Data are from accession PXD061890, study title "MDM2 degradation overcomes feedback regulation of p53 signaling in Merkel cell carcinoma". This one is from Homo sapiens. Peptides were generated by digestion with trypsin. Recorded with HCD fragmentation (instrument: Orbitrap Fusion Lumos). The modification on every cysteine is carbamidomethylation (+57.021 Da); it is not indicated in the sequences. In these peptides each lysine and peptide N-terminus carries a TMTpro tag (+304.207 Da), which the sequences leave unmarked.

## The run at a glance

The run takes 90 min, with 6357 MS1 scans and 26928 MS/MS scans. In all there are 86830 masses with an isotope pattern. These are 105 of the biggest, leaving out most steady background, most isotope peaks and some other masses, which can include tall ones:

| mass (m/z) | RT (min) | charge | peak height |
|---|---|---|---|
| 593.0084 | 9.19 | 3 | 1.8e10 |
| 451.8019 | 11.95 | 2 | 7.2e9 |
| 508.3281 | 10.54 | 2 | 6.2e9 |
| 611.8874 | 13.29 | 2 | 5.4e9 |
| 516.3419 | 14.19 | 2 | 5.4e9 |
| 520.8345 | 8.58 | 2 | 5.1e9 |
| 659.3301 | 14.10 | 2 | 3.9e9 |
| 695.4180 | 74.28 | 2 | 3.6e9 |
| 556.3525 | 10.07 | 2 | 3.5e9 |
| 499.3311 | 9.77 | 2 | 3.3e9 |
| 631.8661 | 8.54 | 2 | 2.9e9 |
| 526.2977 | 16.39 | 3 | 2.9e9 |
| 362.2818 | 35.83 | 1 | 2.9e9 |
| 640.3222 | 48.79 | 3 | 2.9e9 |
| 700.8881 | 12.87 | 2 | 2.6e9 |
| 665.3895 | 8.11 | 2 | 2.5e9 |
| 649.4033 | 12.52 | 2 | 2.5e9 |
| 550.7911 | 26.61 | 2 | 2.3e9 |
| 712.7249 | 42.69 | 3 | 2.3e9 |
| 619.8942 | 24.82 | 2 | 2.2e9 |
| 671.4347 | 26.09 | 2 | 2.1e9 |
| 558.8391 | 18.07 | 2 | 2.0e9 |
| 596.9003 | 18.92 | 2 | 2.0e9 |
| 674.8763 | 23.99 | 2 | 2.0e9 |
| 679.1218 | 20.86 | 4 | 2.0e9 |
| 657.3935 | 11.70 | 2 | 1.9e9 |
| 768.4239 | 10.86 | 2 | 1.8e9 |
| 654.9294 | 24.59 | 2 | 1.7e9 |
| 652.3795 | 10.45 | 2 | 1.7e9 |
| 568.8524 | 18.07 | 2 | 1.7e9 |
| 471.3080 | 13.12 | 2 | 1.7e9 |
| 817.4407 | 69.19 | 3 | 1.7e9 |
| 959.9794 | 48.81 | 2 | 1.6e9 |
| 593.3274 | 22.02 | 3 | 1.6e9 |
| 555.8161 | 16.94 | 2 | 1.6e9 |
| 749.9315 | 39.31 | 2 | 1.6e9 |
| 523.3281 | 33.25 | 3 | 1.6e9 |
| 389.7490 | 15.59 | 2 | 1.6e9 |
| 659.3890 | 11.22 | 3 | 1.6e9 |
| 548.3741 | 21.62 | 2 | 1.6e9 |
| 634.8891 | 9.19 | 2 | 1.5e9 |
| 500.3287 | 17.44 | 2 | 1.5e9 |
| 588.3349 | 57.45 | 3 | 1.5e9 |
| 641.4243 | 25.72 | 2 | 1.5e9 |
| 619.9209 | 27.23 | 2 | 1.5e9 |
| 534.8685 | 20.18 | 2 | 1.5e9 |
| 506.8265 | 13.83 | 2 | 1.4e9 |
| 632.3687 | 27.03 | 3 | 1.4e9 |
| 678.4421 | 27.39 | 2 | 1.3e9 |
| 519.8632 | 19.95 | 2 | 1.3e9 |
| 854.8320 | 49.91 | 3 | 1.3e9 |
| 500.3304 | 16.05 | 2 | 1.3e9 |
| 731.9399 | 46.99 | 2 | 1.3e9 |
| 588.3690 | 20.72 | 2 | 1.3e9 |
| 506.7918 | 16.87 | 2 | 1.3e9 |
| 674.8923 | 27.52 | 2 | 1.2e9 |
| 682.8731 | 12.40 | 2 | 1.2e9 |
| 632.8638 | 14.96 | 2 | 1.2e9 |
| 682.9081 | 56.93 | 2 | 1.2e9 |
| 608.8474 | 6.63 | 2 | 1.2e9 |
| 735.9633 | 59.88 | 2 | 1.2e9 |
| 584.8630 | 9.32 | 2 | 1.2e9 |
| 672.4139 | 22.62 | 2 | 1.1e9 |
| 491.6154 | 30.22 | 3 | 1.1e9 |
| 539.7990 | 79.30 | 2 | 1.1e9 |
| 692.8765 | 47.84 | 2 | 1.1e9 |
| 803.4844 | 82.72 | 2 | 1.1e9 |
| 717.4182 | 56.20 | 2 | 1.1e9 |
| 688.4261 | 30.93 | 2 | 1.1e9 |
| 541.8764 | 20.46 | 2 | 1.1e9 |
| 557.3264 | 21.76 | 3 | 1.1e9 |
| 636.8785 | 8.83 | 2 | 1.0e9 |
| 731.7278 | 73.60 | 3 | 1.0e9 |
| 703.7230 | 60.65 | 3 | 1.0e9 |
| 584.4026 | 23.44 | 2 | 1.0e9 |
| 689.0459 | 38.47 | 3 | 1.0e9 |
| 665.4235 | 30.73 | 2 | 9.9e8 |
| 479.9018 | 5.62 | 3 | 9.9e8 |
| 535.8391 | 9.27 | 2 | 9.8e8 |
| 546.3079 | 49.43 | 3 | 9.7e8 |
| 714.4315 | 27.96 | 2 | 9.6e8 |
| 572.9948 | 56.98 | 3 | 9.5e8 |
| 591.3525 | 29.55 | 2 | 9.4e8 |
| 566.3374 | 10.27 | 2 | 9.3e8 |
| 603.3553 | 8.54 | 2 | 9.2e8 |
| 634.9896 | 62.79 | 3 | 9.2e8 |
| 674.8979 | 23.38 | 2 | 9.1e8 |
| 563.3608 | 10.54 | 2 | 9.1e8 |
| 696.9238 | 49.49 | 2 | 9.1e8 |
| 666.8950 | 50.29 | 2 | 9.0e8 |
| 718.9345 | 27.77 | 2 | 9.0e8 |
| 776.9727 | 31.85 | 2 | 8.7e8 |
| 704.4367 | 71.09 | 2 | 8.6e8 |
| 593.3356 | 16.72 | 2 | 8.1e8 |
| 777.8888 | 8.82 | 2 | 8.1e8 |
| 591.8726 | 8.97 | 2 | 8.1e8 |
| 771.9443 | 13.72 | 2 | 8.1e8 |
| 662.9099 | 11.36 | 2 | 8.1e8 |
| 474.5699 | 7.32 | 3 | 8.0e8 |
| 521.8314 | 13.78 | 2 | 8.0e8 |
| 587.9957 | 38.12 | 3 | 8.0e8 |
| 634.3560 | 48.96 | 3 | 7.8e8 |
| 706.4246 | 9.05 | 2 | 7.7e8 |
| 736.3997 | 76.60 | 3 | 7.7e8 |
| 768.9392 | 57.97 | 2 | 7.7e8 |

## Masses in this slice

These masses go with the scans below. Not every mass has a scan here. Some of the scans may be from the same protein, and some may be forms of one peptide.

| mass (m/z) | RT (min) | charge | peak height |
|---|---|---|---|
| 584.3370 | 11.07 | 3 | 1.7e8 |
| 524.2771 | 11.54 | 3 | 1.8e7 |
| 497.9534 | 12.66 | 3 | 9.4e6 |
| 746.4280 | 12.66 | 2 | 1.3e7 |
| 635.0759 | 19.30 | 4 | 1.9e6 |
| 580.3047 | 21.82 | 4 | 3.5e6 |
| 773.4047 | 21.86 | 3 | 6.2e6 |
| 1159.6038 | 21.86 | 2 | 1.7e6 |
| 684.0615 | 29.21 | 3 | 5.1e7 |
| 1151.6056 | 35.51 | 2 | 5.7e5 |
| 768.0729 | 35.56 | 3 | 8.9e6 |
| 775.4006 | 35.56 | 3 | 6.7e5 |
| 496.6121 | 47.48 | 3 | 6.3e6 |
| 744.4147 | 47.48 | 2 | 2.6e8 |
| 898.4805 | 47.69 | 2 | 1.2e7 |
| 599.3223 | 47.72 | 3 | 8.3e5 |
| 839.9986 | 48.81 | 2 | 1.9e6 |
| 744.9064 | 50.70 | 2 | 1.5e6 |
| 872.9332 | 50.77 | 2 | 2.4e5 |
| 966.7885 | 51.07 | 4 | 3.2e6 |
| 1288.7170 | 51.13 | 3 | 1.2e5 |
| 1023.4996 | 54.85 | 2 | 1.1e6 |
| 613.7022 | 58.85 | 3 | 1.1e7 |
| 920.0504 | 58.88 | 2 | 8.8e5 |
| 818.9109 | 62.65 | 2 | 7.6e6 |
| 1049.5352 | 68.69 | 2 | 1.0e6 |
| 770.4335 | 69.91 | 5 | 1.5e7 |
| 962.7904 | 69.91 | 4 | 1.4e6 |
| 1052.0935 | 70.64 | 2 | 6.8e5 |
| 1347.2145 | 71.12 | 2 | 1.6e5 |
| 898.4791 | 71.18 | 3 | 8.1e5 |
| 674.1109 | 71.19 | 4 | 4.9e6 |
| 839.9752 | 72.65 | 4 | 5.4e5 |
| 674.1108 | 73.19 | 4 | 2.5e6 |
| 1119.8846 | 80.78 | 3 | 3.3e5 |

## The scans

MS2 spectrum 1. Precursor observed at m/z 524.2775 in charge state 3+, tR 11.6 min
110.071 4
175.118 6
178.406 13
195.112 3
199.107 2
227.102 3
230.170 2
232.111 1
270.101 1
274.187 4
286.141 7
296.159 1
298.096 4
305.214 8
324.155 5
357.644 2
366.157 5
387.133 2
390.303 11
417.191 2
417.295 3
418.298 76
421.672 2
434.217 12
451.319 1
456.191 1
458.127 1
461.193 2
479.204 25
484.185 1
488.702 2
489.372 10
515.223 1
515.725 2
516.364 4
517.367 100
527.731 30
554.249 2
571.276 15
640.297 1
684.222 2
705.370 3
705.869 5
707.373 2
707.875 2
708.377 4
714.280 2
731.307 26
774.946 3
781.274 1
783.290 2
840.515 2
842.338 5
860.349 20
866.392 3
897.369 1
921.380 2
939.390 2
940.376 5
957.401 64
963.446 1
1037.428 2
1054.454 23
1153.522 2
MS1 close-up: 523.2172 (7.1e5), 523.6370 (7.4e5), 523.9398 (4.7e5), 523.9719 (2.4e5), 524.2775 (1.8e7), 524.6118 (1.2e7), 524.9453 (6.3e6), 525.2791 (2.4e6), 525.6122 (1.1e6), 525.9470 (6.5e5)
First choice: LVPPECHCVR
Assignment confidence: 0.99
From: Calcium-transporting ATPase type 2C member 1 (ATP2C1, P98194)
Interpreted peaks:
175.118,y1 +R
274.187,y2 +V
434.217,y3 +C
571.276,y4 +H
286.141,y4 2+
731.307,y5 +C
366.157,y5 2+
860.349,y6 +E
957.401,y7 +P
479.204,y7 2+
1054.454,y8 +P
527.731,y8 2+
1153.522,y9 +V
418.298,b1 +L
517.367,b2 +V
840.515,b5 +PPE
417.191,y3-NH3
554.249,y4-NH3
714.280,y5-NH3
357.644,y5-NH3 2+
842.338,y6-H2O
421.672,y6-H2O 2+
939.390,y7-H2O
940.376,y7-NH3
1037.428,y8-NH3
390.303,a1
489.372,a2
195.112,PP internal
199.107,PE-CO internal
227.102,PE internal
270.101,CH-CO internal
298.096,CH internal
324.155,PPE internal
387.133,PEC internal
458.127,CHC internal
484.185,PPEC internal
684.222,PECHC internal
781.274,PPECHC internal
783.290,PECHCV internal
110.071,immonium H
305.214,whole tag

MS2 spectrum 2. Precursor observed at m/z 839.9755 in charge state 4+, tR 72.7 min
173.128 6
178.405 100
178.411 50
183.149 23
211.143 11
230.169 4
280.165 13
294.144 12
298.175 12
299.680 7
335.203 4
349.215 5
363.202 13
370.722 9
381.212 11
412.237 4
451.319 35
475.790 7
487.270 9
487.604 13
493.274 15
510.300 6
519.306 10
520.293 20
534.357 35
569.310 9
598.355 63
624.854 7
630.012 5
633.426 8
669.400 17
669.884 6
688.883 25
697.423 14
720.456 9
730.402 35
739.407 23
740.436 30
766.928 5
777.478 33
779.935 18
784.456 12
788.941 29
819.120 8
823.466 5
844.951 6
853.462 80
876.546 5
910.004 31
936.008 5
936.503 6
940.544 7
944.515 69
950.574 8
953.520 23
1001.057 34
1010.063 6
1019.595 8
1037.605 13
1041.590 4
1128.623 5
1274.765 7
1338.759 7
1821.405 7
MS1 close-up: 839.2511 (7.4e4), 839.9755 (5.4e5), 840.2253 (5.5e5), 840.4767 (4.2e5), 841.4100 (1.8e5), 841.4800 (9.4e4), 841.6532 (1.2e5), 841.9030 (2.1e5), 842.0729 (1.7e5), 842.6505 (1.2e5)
First choice: QVHAPLSPNQTVEISLPLSTVGSVM(+15.99)K
Assignment confidence: 0.99
From: AP-1 complex subunit beta-1 (AP1B1, Q10567)
Interpreted peaks:
451.319,y1 +K
598.355,y2 +M(+15.99)
299.680,y2 2+
697.423,y3 +V
349.215,y3 2+
784.456,y4 +S
940.544,y6 +VG
1041.590,y7 +T
1128.623,y8 +S
1338.759,y10 +PL
669.884,y10 2+
669.400,b3 +QVH
335.203,b3 2+
740.436,b4 +A
370.722,b4 2+
950.574,b6 +PL
475.790,b6 2+
1037.605,b7 +S
519.306,b7 2+
624.854,b9 2+ +PN
688.883,b10 2+ +Q
739.407,b11 2+ +T
788.941,b12 2+ +V
853.462,b13 2+ +E
910.004,b14 2+ +I
953.520,b15 2+ +S
1010.063,b16 2+ +L
534.357,y2-CH4SO
633.426,y3-CH4SO
720.456,y4-CH4SO
777.478,y5-CH4SO
823.466,y5-H2O
412.237,y5-H2O 2+
876.546,y6-CH4SO
1274.765,y10-CH4SO
1019.595,b7-H2O
510.300,b7-H2O 2+
730.402,b11-H2O 2+
779.935,b12-H2O 2+
844.951,b13-NH3 2+
944.515,b15-H2O 2+
1001.057,b16-H2O 2+
183.149,PL-CO internal
211.143,PL internal
280.165,PLS-H2O internal
298.175,PLS internal

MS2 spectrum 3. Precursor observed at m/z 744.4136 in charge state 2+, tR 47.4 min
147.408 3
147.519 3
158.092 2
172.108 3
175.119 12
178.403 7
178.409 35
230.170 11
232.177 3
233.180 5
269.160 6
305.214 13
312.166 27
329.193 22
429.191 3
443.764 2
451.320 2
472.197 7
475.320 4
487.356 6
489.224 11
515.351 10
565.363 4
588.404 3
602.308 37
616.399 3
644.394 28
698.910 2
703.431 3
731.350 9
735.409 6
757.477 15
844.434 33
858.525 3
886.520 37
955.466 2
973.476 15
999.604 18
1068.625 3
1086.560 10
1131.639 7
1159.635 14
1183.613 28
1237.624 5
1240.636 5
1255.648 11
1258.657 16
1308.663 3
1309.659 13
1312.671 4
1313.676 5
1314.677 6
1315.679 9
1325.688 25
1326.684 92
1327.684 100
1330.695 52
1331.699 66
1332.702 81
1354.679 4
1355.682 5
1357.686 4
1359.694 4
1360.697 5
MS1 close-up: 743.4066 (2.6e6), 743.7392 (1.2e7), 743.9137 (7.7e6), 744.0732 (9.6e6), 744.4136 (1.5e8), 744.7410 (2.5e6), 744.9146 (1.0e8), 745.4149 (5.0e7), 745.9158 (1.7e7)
First choice: PLELELCPGR
Assignment confidence: 0.99
From: N-acetylneuraminate-9-phosphate synthase (NANS, Q9NR45)
Interpreted peaks:
175.119,y1 +R
329.193,y3 +PG
489.224,y4 +C
602.308,y5 +L
731.350,y6 +E
844.434,y7 +L
973.476,y8 +E
1086.560,y9 +L
515.351,b2 +PL
644.394,b3 +E
757.477,b4 +L
886.520,b5 +E
999.604,b6 +L
1159.635,b7 +C
158.092,y1-NH3
312.166,y3-NH3
472.197,y4-NH3
955.466,y8-H2O
487.356,a2
616.399,a3
858.525,a5
1131.639,a7
735.409,parent-H2O 2+
305.214,whole tag

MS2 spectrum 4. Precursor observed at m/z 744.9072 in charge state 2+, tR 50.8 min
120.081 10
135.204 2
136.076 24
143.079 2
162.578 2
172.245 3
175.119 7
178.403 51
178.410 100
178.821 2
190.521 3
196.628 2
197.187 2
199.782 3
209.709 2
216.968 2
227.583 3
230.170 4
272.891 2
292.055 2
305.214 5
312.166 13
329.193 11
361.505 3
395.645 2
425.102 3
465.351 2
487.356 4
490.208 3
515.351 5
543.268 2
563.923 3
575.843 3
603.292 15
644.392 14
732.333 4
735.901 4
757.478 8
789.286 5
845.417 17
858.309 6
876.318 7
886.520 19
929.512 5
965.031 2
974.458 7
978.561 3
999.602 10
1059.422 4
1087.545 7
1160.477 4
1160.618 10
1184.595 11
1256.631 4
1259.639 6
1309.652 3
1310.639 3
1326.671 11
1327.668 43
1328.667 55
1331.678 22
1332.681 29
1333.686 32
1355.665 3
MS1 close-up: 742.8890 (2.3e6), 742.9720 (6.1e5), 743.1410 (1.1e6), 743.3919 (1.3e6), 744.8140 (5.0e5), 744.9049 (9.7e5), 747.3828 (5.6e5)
First choice: unassigned

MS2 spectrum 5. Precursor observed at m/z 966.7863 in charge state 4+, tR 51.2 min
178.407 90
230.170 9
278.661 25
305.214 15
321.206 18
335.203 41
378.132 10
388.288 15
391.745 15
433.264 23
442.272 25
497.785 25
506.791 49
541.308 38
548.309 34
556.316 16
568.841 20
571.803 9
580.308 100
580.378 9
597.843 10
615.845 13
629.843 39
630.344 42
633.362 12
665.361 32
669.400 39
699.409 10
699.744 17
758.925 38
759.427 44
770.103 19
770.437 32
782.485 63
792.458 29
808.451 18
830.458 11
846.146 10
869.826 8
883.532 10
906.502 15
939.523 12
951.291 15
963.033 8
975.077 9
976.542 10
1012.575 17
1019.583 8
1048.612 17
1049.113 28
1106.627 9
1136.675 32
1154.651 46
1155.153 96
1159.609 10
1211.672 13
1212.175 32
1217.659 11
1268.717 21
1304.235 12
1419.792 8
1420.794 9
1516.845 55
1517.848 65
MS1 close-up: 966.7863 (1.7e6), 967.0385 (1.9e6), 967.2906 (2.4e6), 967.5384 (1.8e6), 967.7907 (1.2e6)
First choice: HNLITEM(+15.99)VALNPDFKPPADYKPPATR
Assignment confidence: 0.99
From: Splicing factor 1 (SF1, Q15637)
Interpreted peaks:
541.308,y5
1136.675,y7 +YK
568.841,y7 2+
1419.792,y10 +PAD
1516.845,y11 +P
758.925,y11 2+
975.077,y12 2+ +K
1048.612,y13 2+ +F
699.409,y13 3+
1154.651,y15 2+ +PD
770.103,y15 3+
1211.672,y16 2+ +N
442.272,b1 +H
556.316,b2 +N
278.661,b2 2+
669.400,b3 +L
335.203,b3 2+
782.485,b4 +I
391.745,b4 2+
883.532,b5 +T
1012.575,b6 +E
506.791,b6 2+
1159.609,b7 +M(+15.99)
580.308,b7 2+
629.843,b8 2+ +V
665.361,b9 2+ +A
433.264,b5-H2O 2+
497.785,b6-H2O 2+
378.132,TEM(+15.99) internal
580.378,FK internal
792.458,PDFK internal
808.451,DYKP internal
976.542,PPADYK internal
305.214,whole tag
630.344,b8 2+ 13C
699.744,y13 3+ 13C
759.427,y11 2+ 13C
770.437,y15 3+ 13C
1049.113,y13 2+ 13C
1155.153,y15 2+ 13C
1212.175,y16 2+ 13C
1420.794,y10 13C
1517.848,y11 13C

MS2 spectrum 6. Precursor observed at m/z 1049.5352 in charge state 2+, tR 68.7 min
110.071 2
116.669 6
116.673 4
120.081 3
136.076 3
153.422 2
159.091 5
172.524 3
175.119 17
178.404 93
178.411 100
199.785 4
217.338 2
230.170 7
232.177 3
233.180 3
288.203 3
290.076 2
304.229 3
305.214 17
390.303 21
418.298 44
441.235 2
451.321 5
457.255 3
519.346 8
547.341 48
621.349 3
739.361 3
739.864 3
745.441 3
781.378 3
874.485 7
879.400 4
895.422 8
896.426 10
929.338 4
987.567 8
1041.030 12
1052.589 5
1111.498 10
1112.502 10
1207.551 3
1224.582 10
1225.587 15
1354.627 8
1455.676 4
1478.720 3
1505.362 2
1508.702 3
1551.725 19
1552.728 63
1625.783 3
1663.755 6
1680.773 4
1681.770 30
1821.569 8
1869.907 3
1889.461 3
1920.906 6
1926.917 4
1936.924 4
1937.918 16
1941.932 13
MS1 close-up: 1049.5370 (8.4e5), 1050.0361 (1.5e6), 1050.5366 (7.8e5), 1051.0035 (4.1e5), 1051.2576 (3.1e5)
First choice: IEPTELSENCFWLR
Assignment confidence: 0.99
From: Protein diaphanous homolog 2 (DIAPH2, O60879)
Interpreted peaks:
175.119,y1 +R
288.203,y2 +L
621.349,y4 +FW
781.378,y5 +C
895.422,y6 +N
1111.498,y8 +SE
1224.582,y9 +L
1551.725,y12 +PTE
1680.773,y13 +E
418.298,b1 +I
547.341,b2 +E
745.441,b4 +PT
874.485,b5 +E
987.567,b6 +L
457.255,y3-NH3
1207.551,y9-NH3
1663.755,y13-NH3
390.303,a1
519.346,a2
441.235,PTEL internal
120.081,immonium F
159.091,immonium W
305.214,whole tag
1112.502,y8 13C
1225.587,y9 13C

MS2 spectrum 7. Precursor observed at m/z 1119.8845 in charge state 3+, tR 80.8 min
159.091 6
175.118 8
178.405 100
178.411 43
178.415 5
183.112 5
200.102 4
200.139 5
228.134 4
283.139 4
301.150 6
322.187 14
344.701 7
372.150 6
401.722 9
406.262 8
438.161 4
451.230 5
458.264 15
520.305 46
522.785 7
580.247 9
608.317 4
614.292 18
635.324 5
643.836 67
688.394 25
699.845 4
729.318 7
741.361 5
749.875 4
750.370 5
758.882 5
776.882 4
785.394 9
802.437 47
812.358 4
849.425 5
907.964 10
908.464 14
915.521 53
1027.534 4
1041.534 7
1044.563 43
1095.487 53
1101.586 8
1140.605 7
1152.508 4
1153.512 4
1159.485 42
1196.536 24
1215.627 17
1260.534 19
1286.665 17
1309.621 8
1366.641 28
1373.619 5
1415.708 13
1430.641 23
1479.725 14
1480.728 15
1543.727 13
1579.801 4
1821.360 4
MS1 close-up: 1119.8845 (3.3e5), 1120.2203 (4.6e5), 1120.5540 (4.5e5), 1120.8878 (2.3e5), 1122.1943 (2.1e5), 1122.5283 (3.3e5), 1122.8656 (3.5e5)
First choice: TNPANIEGNAETAQVLGLTPWM(+15.99)DYEFR
Assignment confidence: 0.99
From: Contactin-2 (CNTN2, Q02246)
Interpreted peaks:
175.118,y1 +R
322.187,y2 +F
451.230,y3 +E
614.292,y4 +Y
729.318,y5 +D
1159.485,y8 +PWM(+15.99)
580.247,y8 2+
1260.534,y9 +T
1373.619,y10 +L
1430.641,y11 +G
1543.727,y12 +L
406.262,b1 +T
520.305,b2 +N
688.394,b4 +PA
802.437,b5 +N
915.521,b6 +I
1044.563,b7 +E
1101.586,b8 +G
1215.627,b9 +N
1286.665,b10 +A
1415.708,b11 +E
812.358,y6-CH4SO
1095.487,y8-CH4SO
1196.536,y9-CH4SO
1309.621,y10-CH4SO
1366.641,y11-CH4SO
1479.725,y12-CH4SO
1027.534,b7-NH3
200.102,AQ internal
200.139,NI-CO internal
228.134,NI internal
283.139,NPA internal
301.150,TAQ internal
372.150,EGNA internal
159.091,immonium W
1480.728,y12-CH4SO 13C

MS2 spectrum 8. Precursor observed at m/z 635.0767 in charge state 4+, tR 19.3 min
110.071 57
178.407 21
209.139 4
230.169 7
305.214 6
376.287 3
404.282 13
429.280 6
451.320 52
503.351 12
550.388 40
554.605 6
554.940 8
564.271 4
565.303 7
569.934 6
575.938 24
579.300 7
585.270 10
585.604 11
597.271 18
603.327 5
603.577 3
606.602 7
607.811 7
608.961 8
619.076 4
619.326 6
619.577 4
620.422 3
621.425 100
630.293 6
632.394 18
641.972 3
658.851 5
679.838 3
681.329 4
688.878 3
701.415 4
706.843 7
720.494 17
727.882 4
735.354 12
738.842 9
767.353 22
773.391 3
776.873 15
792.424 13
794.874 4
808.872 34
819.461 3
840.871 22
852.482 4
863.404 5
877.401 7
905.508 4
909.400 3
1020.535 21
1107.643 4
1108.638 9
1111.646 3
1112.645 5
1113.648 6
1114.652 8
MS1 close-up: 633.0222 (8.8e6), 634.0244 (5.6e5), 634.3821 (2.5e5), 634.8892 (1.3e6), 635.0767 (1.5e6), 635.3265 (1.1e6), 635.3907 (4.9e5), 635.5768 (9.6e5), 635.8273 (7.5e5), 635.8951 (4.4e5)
First choice: VVECIDHGM(+15.99)DGM(+15.99)HVAVK
Assignment confidence: 0.99
From: Dual specificity protein kinase CLK4 (CLK4, Q9HAZ1)
Interpreted peaks:
451.320,y1 +K
550.388,y2 +V
621.425,y3 +A
720.494,y4 +V
429.280,y5 2+ +H
404.282,b1 +V
503.351,b2 +V
632.394,b3 +E
792.424,b4 +C
905.508,b5 +I
1020.535,b6 +D
579.300,b7 2+ +H
607.811,b8 2+ +G
681.329,b9 2+ +M(+15.99)
738.842,b10 2+ +D
767.353,b11 2+ +G
840.871,b12 2+ +M(+15.99)
909.400,b13 2+ +H
606.602,b13 3+
1112.645,y8-CH4SO
376.287,a1
619.076,parent-CH4SO 4+
110.071,immonium H
305.214,whole tag
619.326,parent-CH4SO 4+ 13C
619.577,parent-CH4SO 4+ 13C2
1113.648,y8-CH4SO 13C
1114.652,y8-CH4SO 13C2

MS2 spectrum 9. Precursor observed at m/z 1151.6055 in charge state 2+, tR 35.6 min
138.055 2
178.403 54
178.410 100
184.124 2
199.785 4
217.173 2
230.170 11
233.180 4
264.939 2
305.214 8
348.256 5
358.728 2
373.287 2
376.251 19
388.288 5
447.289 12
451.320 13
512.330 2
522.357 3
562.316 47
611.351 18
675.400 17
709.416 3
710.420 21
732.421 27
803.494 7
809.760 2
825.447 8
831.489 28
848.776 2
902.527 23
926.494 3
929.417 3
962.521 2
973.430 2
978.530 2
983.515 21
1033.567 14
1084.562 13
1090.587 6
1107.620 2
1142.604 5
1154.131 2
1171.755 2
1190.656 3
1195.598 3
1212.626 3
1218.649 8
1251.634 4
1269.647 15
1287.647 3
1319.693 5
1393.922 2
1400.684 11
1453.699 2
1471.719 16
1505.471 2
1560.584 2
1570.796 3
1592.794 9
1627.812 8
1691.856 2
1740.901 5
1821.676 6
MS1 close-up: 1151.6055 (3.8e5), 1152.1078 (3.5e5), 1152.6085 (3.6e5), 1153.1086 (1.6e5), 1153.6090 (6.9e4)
First choice: AADIGVAMGQTGTDVCK
Assignment confidence: 0.99
From: Calcium-transporting ATPase type 2C member 1 (ATP2C1, P98194)
Interpreted peaks:
451.320,y1 +K
611.351,y2 +C
710.420,y3 +V
825.447,y4 +D
926.494,y5 +T
983.515,y6 +G
1084.562,y7 +T
1212.626,y8 +Q
1269.647,y9 +G
1400.684,y10 +M
1471.719,y11 +A
1570.796,y12 +V
1627.812,y13 +G
1740.901,y14 +I
376.251,b1 +A
447.289,b2 +A
562.316,b3 +D
675.400,b4 +I
732.421,b5 +G
831.489,b6 +V
902.527,b7 +A
1033.567,b8 +M
1090.587,b9 +G
1218.649,b10 +Q
1319.693,b11 +T
1592.794,b14 +GTD
1691.856,b15 +V
1195.598,y8-NH3
1251.634,y9-H2O
1453.699,y11-H2O
348.256,a1
803.494,a6
1190.656,a10
1142.604,parent-H2O 2+
305.214,whole tag

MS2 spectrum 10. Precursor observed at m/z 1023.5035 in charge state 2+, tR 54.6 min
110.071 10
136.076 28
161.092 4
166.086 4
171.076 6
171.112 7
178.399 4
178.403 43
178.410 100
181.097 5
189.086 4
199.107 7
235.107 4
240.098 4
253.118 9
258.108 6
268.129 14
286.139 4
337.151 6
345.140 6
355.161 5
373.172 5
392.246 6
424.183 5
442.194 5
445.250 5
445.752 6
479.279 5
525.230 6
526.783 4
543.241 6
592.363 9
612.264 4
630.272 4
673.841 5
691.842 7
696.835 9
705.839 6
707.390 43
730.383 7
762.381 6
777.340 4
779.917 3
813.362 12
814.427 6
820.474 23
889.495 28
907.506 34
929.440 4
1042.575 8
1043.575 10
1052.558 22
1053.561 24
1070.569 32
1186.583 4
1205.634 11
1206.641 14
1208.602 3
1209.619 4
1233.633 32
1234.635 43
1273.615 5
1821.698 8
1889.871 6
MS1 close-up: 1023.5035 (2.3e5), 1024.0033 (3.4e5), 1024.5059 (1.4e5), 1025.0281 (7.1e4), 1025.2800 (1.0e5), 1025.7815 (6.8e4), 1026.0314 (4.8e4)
First choice: SSLDLSYYPTSSSTSF
Assignment confidence: 0.90
From: Emerin (EMD, P50402)
Interpreted peaks:
166.086,y1 +F
253.118,y2 +S
813.362,y8
392.246,b1 +S
479.279,b2 +S
592.363,b3 +L
707.390,b4 +D
820.474,b5 +L
907.506,b6 +S
1070.569,b7 +Y
1233.633,b8 +Y
235.107,y2-H2O
889.495,b6-H2O
1052.558,b7-H2O
1042.575,a7
1205.634,a8
268.129,PTS-H2O internal
286.139,PTS internal
373.172,PTSS internal
136.076,immonium Y
1043.575,a7 13C
1053.561,b7-H2O 13C
1206.641,a8 13C
1234.635,b8 13C

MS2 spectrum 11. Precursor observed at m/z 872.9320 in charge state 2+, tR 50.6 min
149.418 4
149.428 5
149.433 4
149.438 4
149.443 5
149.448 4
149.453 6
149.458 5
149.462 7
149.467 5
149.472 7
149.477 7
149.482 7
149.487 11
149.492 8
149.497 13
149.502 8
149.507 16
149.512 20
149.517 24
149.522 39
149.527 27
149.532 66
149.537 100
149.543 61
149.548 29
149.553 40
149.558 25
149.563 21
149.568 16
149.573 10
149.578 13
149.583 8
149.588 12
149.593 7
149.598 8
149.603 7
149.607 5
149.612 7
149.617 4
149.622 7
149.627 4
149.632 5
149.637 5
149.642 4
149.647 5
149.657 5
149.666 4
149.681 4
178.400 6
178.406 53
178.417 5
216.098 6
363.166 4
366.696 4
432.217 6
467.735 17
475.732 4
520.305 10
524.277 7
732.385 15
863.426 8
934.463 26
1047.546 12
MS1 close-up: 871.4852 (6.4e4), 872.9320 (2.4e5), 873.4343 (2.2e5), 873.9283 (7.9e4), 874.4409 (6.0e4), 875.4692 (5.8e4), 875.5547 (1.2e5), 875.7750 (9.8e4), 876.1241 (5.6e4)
First choice: SQPDMAIM(+15.99)AVNTF
Assignment confidence: 0.70
From: AP-1 complex subunit beta-1 (AP1B1, Q10567), if the peptide is right
Interpreted peaks:
520.305,b2 +SQ
732.385,b4 +PD
863.426,b5 +M
934.463,b6 +A
1047.546,b7 +I
363.166,y3-H2O

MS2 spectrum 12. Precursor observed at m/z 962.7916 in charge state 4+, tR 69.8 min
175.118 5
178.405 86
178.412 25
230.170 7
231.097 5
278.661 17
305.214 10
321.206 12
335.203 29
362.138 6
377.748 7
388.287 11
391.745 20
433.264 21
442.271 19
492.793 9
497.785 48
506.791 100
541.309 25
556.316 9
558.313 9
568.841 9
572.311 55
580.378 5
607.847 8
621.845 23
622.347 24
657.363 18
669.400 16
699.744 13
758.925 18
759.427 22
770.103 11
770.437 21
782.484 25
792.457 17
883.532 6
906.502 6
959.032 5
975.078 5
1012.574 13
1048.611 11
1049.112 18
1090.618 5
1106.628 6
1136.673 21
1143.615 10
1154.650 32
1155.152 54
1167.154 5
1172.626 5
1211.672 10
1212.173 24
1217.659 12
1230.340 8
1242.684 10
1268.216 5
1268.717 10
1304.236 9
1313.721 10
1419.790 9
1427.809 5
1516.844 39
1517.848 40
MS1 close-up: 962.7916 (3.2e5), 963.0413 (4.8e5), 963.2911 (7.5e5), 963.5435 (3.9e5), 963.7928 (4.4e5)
Against scan 5, the neutral mass is about 15.98 Da lighter. Shared peaks include that scan's y10, y11, y11 2+, y12 2+, y13 2+, y15 2+, y15 3+ and y16 2+. Shifted by that mass, divided by the ion's charge: that scan's b7 to 1143.615, b7 2+ to 572.311, b8 2+ to 621.845, b9 2+ to 657.363.
First choice: HNLITEMVALNPDFKPPADYKPPATR
Assignment confidence: 0.99
From: Splicing factor 1 (SF1, Q15637)
Interpreted peaks:
175.118,y1 +R
541.309,y5
1136.673,y7 +YK
568.841,y7 2+
1419.790,y10 +PAD
1516.844,y11 +P
758.925,y11 2+
975.078,y12 2+ +K
1048.611,y13 2+ +F
1154.650,y15 2+ +PD
770.103,y15 3+
1211.672,y16 2+ +N
1268.216,y17 2+ +L
442.271,b1 +H
556.316,b2 +N
278.661,b2 2+
669.400,b3 +L
335.203,b3 2+
782.484,b4 +I
391.745,b4 2+
883.532,b5 +T
1012.574,b6 +E
506.791,b6 2+
1143.615,b7 +M
572.311,b7 2+
1242.684,b8 +V
621.845,b8 2+
1313.721,b9 +A
657.363,b9 2+
433.264,b5-H2O 2+
497.785,b6-H2O 2+
231.097,TE internal
362.138,TEM internal
580.378,FK internal
792.457,PDFK internal
305.214,whole tag
622.347,b8 2+ 13C
759.427,y11 2+ 13C
770.437,y15 3+ 13C
1049.112,y13 2+ 13C
1155.152,y15 2+ 13C
1212.173,y16 2+ 13C
1268.717,y17 2+ 13C
1517.848,y11 13C

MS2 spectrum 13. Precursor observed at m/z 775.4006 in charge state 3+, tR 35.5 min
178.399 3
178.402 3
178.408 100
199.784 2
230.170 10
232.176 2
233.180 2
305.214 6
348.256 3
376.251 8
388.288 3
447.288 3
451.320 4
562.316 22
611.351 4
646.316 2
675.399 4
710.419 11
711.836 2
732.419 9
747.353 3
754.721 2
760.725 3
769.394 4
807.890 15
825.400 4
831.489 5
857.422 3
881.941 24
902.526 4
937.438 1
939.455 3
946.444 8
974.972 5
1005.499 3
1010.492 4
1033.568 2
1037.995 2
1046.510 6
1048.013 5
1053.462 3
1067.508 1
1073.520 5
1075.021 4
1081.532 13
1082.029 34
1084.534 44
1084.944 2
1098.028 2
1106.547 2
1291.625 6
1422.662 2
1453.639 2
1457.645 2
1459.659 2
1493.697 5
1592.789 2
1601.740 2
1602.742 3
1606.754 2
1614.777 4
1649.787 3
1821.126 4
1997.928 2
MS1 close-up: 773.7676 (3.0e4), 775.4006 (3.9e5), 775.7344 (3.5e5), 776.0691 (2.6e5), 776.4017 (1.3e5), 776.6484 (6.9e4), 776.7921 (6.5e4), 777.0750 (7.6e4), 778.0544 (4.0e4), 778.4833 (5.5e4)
Relative to scan 9, the neutral mass is about 21.98 Da heavier. Shared peaks include scan 9's b4, b5, b6, b7, b8, y1, y2 and y3. Shifted by that mass: that scan's b14 to 1614.777, y6 to 1005.499, y7 to 1106.547, y9 to 1291.625, y10 to 1422.662.
First choice: AADIGVAMGQTGTDVCK with a sodium ion in place of a proton (+21.982 Da); the site is not settled
Assignment confidence: 0.90
From: Calcium-transporting ATPase type 2C member 1 (ATP2C1, P98194)
Interpreted peaks:
451.320,y1 +K
611.351,y2 +C
710.419,y3 +V
1005.499,y6 +GTD(+21.98)
1106.547,y7 +T
1291.625,y9 +GQ
646.316,y9 2+
1422.662,y10 +M
711.836,y10 2+
1493.697,y11 +A
747.353,y11 2+
1649.787,y13 +GV
825.400,y13 2+
881.941,y14 2+ +I
939.455,y15 2+ +D
974.972,y16 2+ +A
376.251,b1 +A
447.288,b2 +A
562.316,b3 +D
675.399,b4 +I
732.419,b5 +G
831.489,b6 +V
902.526,b7 +A
1033.568,b8 +M
1614.777,b14
348.256,a1
769.394,parent-H2O 3+
305.214,whole tag

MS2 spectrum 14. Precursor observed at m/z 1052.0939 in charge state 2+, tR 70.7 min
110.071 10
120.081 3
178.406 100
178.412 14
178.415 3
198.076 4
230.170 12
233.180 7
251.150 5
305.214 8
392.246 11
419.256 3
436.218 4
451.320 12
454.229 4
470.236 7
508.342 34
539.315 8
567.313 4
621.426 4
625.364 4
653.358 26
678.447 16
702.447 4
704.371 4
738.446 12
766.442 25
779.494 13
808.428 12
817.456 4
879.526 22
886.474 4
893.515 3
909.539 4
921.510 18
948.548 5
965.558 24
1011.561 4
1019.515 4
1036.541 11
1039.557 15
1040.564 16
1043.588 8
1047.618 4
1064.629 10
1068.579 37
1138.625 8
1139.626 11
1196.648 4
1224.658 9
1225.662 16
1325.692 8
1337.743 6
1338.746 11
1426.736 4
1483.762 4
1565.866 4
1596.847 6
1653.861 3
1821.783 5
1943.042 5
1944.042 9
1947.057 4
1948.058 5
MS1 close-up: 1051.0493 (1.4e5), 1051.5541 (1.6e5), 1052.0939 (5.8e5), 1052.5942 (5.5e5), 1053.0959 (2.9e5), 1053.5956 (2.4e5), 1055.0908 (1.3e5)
First choice: SFNILCVGETGIGK
Assignment confidence: 0.99
From: Septin-8 (SEPTIN8, Q92599)
Interpreted peaks:
451.320,y1 +K
508.342,y2 +G
621.426,y3 +I
678.447,y4 +G
779.494,y5 +T
965.558,y7 +GE
1064.629,y8 +V
1224.658,y9 +C
1337.743,y10 +L
392.246,b1 +S
539.315,b2 +F
653.358,b3 +N
766.442,b4 +I
879.526,b5 +L
1039.557,b6 +C
1138.625,b7 +V
625.364,a3
738.446,a4
1011.561,a6
1043.588,parent-NH3 2+
120.081,immonium F
305.214,whole tag
1040.564,b6 13C
1139.626,b7 13C

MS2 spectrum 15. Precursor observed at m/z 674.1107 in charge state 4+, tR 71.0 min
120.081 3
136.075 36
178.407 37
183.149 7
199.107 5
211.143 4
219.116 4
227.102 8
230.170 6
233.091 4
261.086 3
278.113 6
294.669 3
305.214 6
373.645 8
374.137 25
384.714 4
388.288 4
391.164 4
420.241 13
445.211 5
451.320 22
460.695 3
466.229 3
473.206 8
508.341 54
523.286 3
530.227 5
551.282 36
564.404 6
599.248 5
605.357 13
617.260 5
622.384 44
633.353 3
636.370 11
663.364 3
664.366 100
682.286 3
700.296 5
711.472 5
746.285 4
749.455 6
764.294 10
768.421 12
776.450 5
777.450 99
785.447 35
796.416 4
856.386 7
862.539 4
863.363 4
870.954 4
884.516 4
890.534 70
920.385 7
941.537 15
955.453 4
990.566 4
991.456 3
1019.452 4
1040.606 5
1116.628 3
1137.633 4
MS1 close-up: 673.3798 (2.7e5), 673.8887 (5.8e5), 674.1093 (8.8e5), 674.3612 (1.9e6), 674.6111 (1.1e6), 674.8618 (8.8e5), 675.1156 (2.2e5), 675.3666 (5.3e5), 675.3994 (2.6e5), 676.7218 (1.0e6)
First choice: DMIILPEM(+15.99)VGSM(+15.99)VGVYNGK
Assignment confidence: 0.99
From: Small ribosomal subunit protein uS19 (RPS15, P62841)
Interpreted peaks:
451.320,y1 +K
508.341,y2 +G
622.384,y3 +N
785.447,y4 +Y
884.516,y5 +V
941.537,y6 +G
1040.606,y7 +V
420.241,b1 +D
551.282,b2 +M
664.366,b3 +I
777.450,b4 +I
890.534,b5 +L
1116.628,b7 +PE
605.357,y3-NH3
768.421,y4-NH3
384.714,y4-NH3 2+
523.286,a2
636.370,a3
749.455,a4
862.539,a5
183.149,LP-CO internal
199.107,PE-CO internal
211.143,LP internal
227.102,PE internal
278.113,YN internal
374.137,PEM(+15.99) internal
391.164,M(+15.99)VGS internal
473.206,PEM(+15.99)V internal
530.227,PEM(+15.99)VG internal
617.260,PEM(+15.99)VGS internal
136.075,immonium Y
305.214,whole tag

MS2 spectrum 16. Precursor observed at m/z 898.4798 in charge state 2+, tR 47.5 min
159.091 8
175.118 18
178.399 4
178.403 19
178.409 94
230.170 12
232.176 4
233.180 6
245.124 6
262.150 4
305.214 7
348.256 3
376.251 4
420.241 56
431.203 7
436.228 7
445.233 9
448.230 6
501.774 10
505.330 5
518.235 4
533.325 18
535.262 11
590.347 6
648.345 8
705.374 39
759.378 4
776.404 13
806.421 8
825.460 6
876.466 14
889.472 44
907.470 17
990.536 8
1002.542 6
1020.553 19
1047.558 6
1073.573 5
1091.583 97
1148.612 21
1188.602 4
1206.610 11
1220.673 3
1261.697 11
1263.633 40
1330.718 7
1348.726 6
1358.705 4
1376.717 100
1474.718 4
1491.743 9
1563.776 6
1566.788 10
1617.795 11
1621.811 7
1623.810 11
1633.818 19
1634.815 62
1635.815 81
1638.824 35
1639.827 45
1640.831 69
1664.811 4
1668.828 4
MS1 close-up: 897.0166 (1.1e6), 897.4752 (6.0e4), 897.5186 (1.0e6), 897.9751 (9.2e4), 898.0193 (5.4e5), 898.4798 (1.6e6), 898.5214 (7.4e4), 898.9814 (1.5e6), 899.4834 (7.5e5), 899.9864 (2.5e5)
First choice: DIGDTTIQLSWSR
Assignment confidence: 0.99
From: Contactin-2 (CNTN2, Q02246)
Interpreted peaks:
175.118,y1 +R
262.150,y2 +S
448.230,y3 +W
535.262,y4 +S
648.345,y5 +L
776.404,y6 +Q
990.536,y8 +TI
1091.583,y9 +T
1206.610,y10 +D
1263.633,y11 +G
1376.717,y12 +I
420.241,b1 +D
533.325,b2 +I
590.347,b3 +G
705.374,b4 +D
806.421,b5 +T
907.470,b6 +T
1020.553,b7 +I
1148.612,b8 +Q
1261.697,b9 +L
1348.726,b10 +S
245.124,y2-NH3
431.203,y3-NH3
518.235,y4-NH3
759.378,y6-NH3
1073.573,y9-H2O
1188.602,y10-H2O
1358.705,y12-H2O
1002.542,b7-H2O
1330.718,b10-H2O
505.330,a2
159.091,immonium W
305.214,whole tag

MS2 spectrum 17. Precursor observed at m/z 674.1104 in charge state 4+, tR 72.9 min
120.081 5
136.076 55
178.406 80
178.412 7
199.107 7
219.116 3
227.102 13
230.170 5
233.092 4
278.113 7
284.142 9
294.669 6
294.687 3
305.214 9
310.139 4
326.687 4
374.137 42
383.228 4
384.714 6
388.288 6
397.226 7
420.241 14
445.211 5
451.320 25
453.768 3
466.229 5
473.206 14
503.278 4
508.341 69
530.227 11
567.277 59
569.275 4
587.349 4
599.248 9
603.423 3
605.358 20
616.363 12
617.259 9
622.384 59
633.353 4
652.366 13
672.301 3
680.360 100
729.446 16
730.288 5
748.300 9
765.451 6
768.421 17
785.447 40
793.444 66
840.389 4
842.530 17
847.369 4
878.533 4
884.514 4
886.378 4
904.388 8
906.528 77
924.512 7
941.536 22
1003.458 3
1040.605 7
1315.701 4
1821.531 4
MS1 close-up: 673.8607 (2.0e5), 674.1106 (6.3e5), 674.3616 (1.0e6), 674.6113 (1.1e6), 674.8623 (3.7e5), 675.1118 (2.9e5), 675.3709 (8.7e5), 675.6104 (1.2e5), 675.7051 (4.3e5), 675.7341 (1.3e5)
The same precursor as scan 15, but 2 min later. A modification may sit on another residue here, which would move the fragments between the two sites. The peaks in common include scan 15's b1, y1, y2, y3, y4, y5, y6 and y7.
First choice: DM(+15.99)IILPEM(+15.99)VGSMVGVYNGK
Assignment confidence: 0.85
Not ruled out: DM(+15.99)IILPEMVGSM(+15.99)VGVYNGK, 0.10
The doubt is over which residue is modified.
From: Small ribosomal subunit protein uS19 (RPS15, P62841)
Interpreted peaks (best match):
451.320,y1 +K
508.341,y2 +G
622.384,y3 +N
785.447,y4 +Y
884.514,y5 +V
941.536,y6 +G
1040.605,y7 +V
1315.701,y10 +GSM
420.241,b1 +D
567.277,b2 +M(+15.99)
680.360,b3 +I
793.444,b4 +I
906.528,b5 +L
605.358,y3-NH3
768.421,y4-NH3
384.714,y4-NH3 2+
924.512,y6-NH3
503.278,b2-CH4SO
616.363,b3-CH4SO
729.446,b4-CH4SO
842.530,b5-CH4SO
652.366,a3
765.451,a4
878.533,a5
199.107,PE-CO internal
227.102,PE internal
278.113,YN internal
374.137,PEM(+15.99) internal
473.206,PEM(+15.99)V internal
530.227,PEM(+15.99)VG internal
617.259,PEM(+15.99)VGS internal
136.076,immonium Y
305.214,whole tag

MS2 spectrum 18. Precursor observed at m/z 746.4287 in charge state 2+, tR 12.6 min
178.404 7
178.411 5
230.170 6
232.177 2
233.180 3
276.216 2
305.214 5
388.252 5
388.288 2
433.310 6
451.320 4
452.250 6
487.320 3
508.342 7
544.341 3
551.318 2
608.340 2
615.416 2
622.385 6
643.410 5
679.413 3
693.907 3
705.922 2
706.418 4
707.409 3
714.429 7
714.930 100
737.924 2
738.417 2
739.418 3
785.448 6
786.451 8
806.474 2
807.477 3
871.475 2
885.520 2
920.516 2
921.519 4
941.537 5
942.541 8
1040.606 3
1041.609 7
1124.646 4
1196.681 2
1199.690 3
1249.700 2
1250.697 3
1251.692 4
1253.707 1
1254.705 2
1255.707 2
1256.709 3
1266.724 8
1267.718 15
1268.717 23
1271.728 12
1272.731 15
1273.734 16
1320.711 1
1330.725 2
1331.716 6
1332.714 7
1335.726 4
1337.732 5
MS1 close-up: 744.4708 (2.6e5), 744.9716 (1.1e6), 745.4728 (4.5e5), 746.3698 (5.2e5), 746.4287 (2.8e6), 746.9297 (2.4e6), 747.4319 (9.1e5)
Compared with scan 17, this peptide measures about 1201.57 Da lighter. Recurring here: scan 17's y1, y2, y3, y4, y6 and y7.
First choice: M(+15.99)VGVYNGK
Assignment confidence: 0.90
From: Small ribosomal subunit protein uS19 (RPS15, P62841)
Interpreted peaks:
451.320,y1 +K
508.342,y2 +G
622.385,y3 +N
785.448,y4 +Y
941.537,y6 +GV
1040.606,y7 +V
452.250,b1 +M(+15.99)
551.318,b2 +V
608.340,b3 +G
707.409,b4 +V
433.310,y1-H2O
487.320,b2-CH4SO
544.341,b3-CH4SO
643.410,b4-CH4SO
806.474,b5-CH4SO
920.516,b6-CH4SO
679.413,a4
714.429,parent-CH4SO 2+
305.214,whole tag

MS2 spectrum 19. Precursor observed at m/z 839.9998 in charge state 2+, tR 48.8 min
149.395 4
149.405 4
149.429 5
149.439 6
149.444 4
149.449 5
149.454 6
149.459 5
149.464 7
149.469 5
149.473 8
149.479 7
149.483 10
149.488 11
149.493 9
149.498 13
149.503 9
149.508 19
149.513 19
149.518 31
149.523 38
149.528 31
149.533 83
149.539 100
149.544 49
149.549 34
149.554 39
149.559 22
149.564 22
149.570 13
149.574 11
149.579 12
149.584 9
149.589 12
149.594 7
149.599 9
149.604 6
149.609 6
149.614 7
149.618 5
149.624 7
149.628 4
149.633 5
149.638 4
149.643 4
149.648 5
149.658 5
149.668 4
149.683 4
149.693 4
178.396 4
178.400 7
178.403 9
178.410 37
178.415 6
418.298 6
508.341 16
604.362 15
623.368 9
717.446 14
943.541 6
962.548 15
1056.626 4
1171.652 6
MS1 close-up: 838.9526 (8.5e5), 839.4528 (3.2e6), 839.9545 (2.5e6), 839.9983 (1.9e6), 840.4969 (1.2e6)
First choice: LGELPEIN(+0.98)GK
Assignment confidence: 0.65
From: Alpha-globin transcription factor CP2 (TFCP2, Q12800), if the peptide is right
Interpreted peaks:
508.341,y2 +GK
623.368,y3 +N(+0.98)
962.548,y6 +PEI
418.298,b1 +L
604.362,b3 +GE
717.446,b4 +L
943.541,b6 +PE
1056.626,b7 +I
1171.652,b8 +N(+0.98)

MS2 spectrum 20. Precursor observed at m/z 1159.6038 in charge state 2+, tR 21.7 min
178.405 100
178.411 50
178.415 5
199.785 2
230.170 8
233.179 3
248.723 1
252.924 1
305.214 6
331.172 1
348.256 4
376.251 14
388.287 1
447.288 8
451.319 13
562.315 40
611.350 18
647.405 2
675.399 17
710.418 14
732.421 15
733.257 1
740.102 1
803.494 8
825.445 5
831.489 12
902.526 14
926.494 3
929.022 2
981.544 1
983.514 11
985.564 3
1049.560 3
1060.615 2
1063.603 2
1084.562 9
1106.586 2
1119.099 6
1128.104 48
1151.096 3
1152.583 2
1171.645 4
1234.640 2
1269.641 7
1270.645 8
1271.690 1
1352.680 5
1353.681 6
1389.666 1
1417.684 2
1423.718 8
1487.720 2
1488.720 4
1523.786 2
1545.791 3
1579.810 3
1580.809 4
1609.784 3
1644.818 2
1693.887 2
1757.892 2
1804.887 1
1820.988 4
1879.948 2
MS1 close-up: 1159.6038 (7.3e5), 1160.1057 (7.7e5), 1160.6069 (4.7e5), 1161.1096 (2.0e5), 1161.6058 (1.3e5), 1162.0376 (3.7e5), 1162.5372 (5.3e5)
Against scan 9, the neutral mass is about 16.00 Da heavier. The peaks in common include scan 9's y1, y2, y3, y4, y5, y6, y7 and y9. Moved by the same mass: scan 9's b8 to 1049.560, b9 to 1106.586, b10 to 1234.640, y11 to 1487.720.
First choice: AADIGVAM(+15.99)GQTGTDVCK
Assignment confidence: 0.99
From: Calcium-transporting ATPase type 2C member 1 (ATP2C1, P98194)
Interpreted peaks:
451.319,y1 +K
611.350,y2 +C
710.418,y3 +V
825.445,y4 +D
926.494,y5 +T
983.514,y6 +G
1084.562,y7 +T
1269.641,y9 +GQ
1487.720,y11 +AM(+15.99)
376.251,b1 +A
447.288,b2 +A
562.315,b3 +D
675.399,b4 +I
732.421,b5 +G
831.489,b6 +V
902.526,b7 +A
1049.560,b8 +M(+15.99)
1106.586,b9 +G
1234.640,b10 +Q
1352.680,y10-CH4SO
1423.718,y11-CH4SO
1579.810,y13-CH4SO
985.564,b8-CH4SO
1271.690,b11-CH4SO
348.256,a1
647.405,a4
803.494,a6
1151.096,parent-NH3 2+
305.214,whole tag
1270.645,y9 13C
1353.681,y10-CH4SO 13C
1580.809,y13-CH4SO 13C

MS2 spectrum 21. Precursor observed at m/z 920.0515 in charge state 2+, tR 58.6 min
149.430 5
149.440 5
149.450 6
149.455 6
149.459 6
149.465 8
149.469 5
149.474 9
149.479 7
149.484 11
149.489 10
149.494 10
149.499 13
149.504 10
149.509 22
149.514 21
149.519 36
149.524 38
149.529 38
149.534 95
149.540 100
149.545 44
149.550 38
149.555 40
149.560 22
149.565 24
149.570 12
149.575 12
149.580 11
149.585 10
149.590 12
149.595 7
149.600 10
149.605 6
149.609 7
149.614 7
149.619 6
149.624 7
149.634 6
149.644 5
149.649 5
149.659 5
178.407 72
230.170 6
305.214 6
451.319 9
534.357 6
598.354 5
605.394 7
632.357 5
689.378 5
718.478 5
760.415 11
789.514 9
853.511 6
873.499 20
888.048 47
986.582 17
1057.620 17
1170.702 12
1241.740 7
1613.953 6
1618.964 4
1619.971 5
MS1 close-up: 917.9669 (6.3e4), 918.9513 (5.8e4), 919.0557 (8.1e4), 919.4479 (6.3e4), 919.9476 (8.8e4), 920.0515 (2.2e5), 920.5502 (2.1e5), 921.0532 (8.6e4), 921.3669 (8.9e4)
First choice: PTEGALIALAM(+15.99)K
Assignment confidence: 0.90
From: Calcium-transporting ATPase type 2C member 1 (ATP2C1, P98194)
Interpreted peaks:
451.319,y1 +K
598.354,y2 +M(+15.99)
853.511,y5 +ALA
632.357,b3 +PTE
689.378,b4 +G
760.415,b5 +A
873.499,b6 +L
986.582,b7 +I
1057.620,b8 +A
1170.702,b9 +L
1241.740,b10 +A
534.357,y2-CH4SO
605.394,y3-CH4SO
718.478,y4-CH4SO
789.514,y5-CH4SO
888.048,parent-CH4SO 2+
305.214,whole tag

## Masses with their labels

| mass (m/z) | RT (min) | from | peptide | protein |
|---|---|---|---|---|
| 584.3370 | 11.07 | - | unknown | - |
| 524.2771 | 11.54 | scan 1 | LVPPECHCVR | ATP2C1 |
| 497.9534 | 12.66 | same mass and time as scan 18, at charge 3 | M(+15.99)VGVYNGK | RPS15 |
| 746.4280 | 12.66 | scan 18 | M(+15.99)VGVYNGK | RPS15 |
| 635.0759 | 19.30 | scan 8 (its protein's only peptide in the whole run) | VVECIDHGM(+15.99)DGM(+15.99)HVAVK | CLK4 (rests on one peptide) |
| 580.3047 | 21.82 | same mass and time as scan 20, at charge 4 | AADIGVAM(+15.99)GQTGTDVCK | ATP2C1 |
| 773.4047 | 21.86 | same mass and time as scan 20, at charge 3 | AADIGVAM(+15.99)GQTGTDVCK | ATP2C1 |
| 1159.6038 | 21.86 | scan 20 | AADIGVAM(+15.99)GQTGTDVCK | ATP2C1 |
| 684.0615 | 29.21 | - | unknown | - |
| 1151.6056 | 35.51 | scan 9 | AADIGVAMGQTGTDVCK | ATP2C1 |
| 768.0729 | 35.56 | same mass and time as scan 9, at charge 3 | AADIGVAMGQTGTDVCK | ATP2C1 |
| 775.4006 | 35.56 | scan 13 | AADIGVAMGQTGTDVCK, carrying a sodium ion in place of a proton (+21.982 Da) at an undetermined site | ATP2C1 |
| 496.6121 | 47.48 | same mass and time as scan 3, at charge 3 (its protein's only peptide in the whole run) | PLELELCPGR | NANS (rests on one peptide) |
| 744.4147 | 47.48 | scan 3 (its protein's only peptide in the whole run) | PLELELCPGR | NANS (rests on one peptide) |
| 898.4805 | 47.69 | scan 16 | DIGDTTIQLSWSR | CNTN2 |
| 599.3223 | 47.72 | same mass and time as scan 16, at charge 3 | DIGDTTIQLSWSR | CNTN2 |
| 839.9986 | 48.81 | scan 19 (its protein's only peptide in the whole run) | LGELPEIN(+0.98)GK (uncertain) | TFCP2, if the peptide is right (rests on one peptide) |
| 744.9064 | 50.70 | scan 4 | unknown | - |
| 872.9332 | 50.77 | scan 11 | SQPDMAIM(+15.99)AVNTF (uncertain) | AP1B1, if the peptide is right |
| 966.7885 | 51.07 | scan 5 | HNLITEM(+15.99)VALNPDFKPPADYKPPATR | SF1 |
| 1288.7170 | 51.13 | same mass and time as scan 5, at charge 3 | HNLITEM(+15.99)VALNPDFKPPADYKPPATR | SF1 |
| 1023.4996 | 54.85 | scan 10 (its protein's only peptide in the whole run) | SSLDLSYYPTSSSTSF | EMD (rests on one peptide) |
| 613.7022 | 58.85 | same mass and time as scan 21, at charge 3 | PTEGALIALAM(+15.99)K | ATP2C1 |
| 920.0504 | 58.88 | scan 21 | PTEGALIALAM(+15.99)K | ATP2C1 |
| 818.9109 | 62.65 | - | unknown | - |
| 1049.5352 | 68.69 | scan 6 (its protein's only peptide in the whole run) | IEPTELSENCFWLR | DIAPH2 (rests on one peptide) |
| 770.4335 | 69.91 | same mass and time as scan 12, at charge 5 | HNLITEMVALNPDFKPPADYKPPATR | SF1 |
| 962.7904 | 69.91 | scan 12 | HNLITEMVALNPDFKPPADYKPPATR | SF1 |
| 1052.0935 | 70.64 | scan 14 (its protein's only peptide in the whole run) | SFNILCVGETGIGK | SEPTIN8 (rests on one peptide) |
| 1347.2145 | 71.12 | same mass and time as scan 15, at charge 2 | DMIILPEM(+15.99)VGSM(+15.99)VGVYNGK | RPS15 |
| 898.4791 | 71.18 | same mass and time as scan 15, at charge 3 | DMIILPEM(+15.99)VGSM(+15.99)VGVYNGK | RPS15 |
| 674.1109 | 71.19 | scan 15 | DMIILPEM(+15.99)VGSM(+15.99)VGVYNGK | RPS15 |
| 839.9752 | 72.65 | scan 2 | QVHAPLSPNQTVEISLPLSTVGSVM(+15.99)K | AP1B1 |
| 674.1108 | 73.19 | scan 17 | DM(+15.99)IILPEM(+15.99)VGSMVGVYNGK (site uncertain) | RPS15 |
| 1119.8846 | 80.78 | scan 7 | TNPANIEGNAETAQVLGLTPWM(+15.99)DYEFR | CNTN2 |

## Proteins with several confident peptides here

- Scans 1, 9, 13, 20 and 21: 3 peptides of Calcium-transporting ATPase type 2C member 1 (ATP2C1, P98194). These scans cover residues 134-143, 425-436 and 654-670 of its 919 residues.
- Scans 7 and 16: 2 peptides of Contactin-2 (CNTN2, Q02246). These scans cover residues 618-630 and 658-684 of its 1040 residues.
- Scans 15, 17 and 18: 2 peptides of Small ribosomal subunit protein uS19 (RPS15, P62841). These scans cover residues 82-100 of its 145 residues.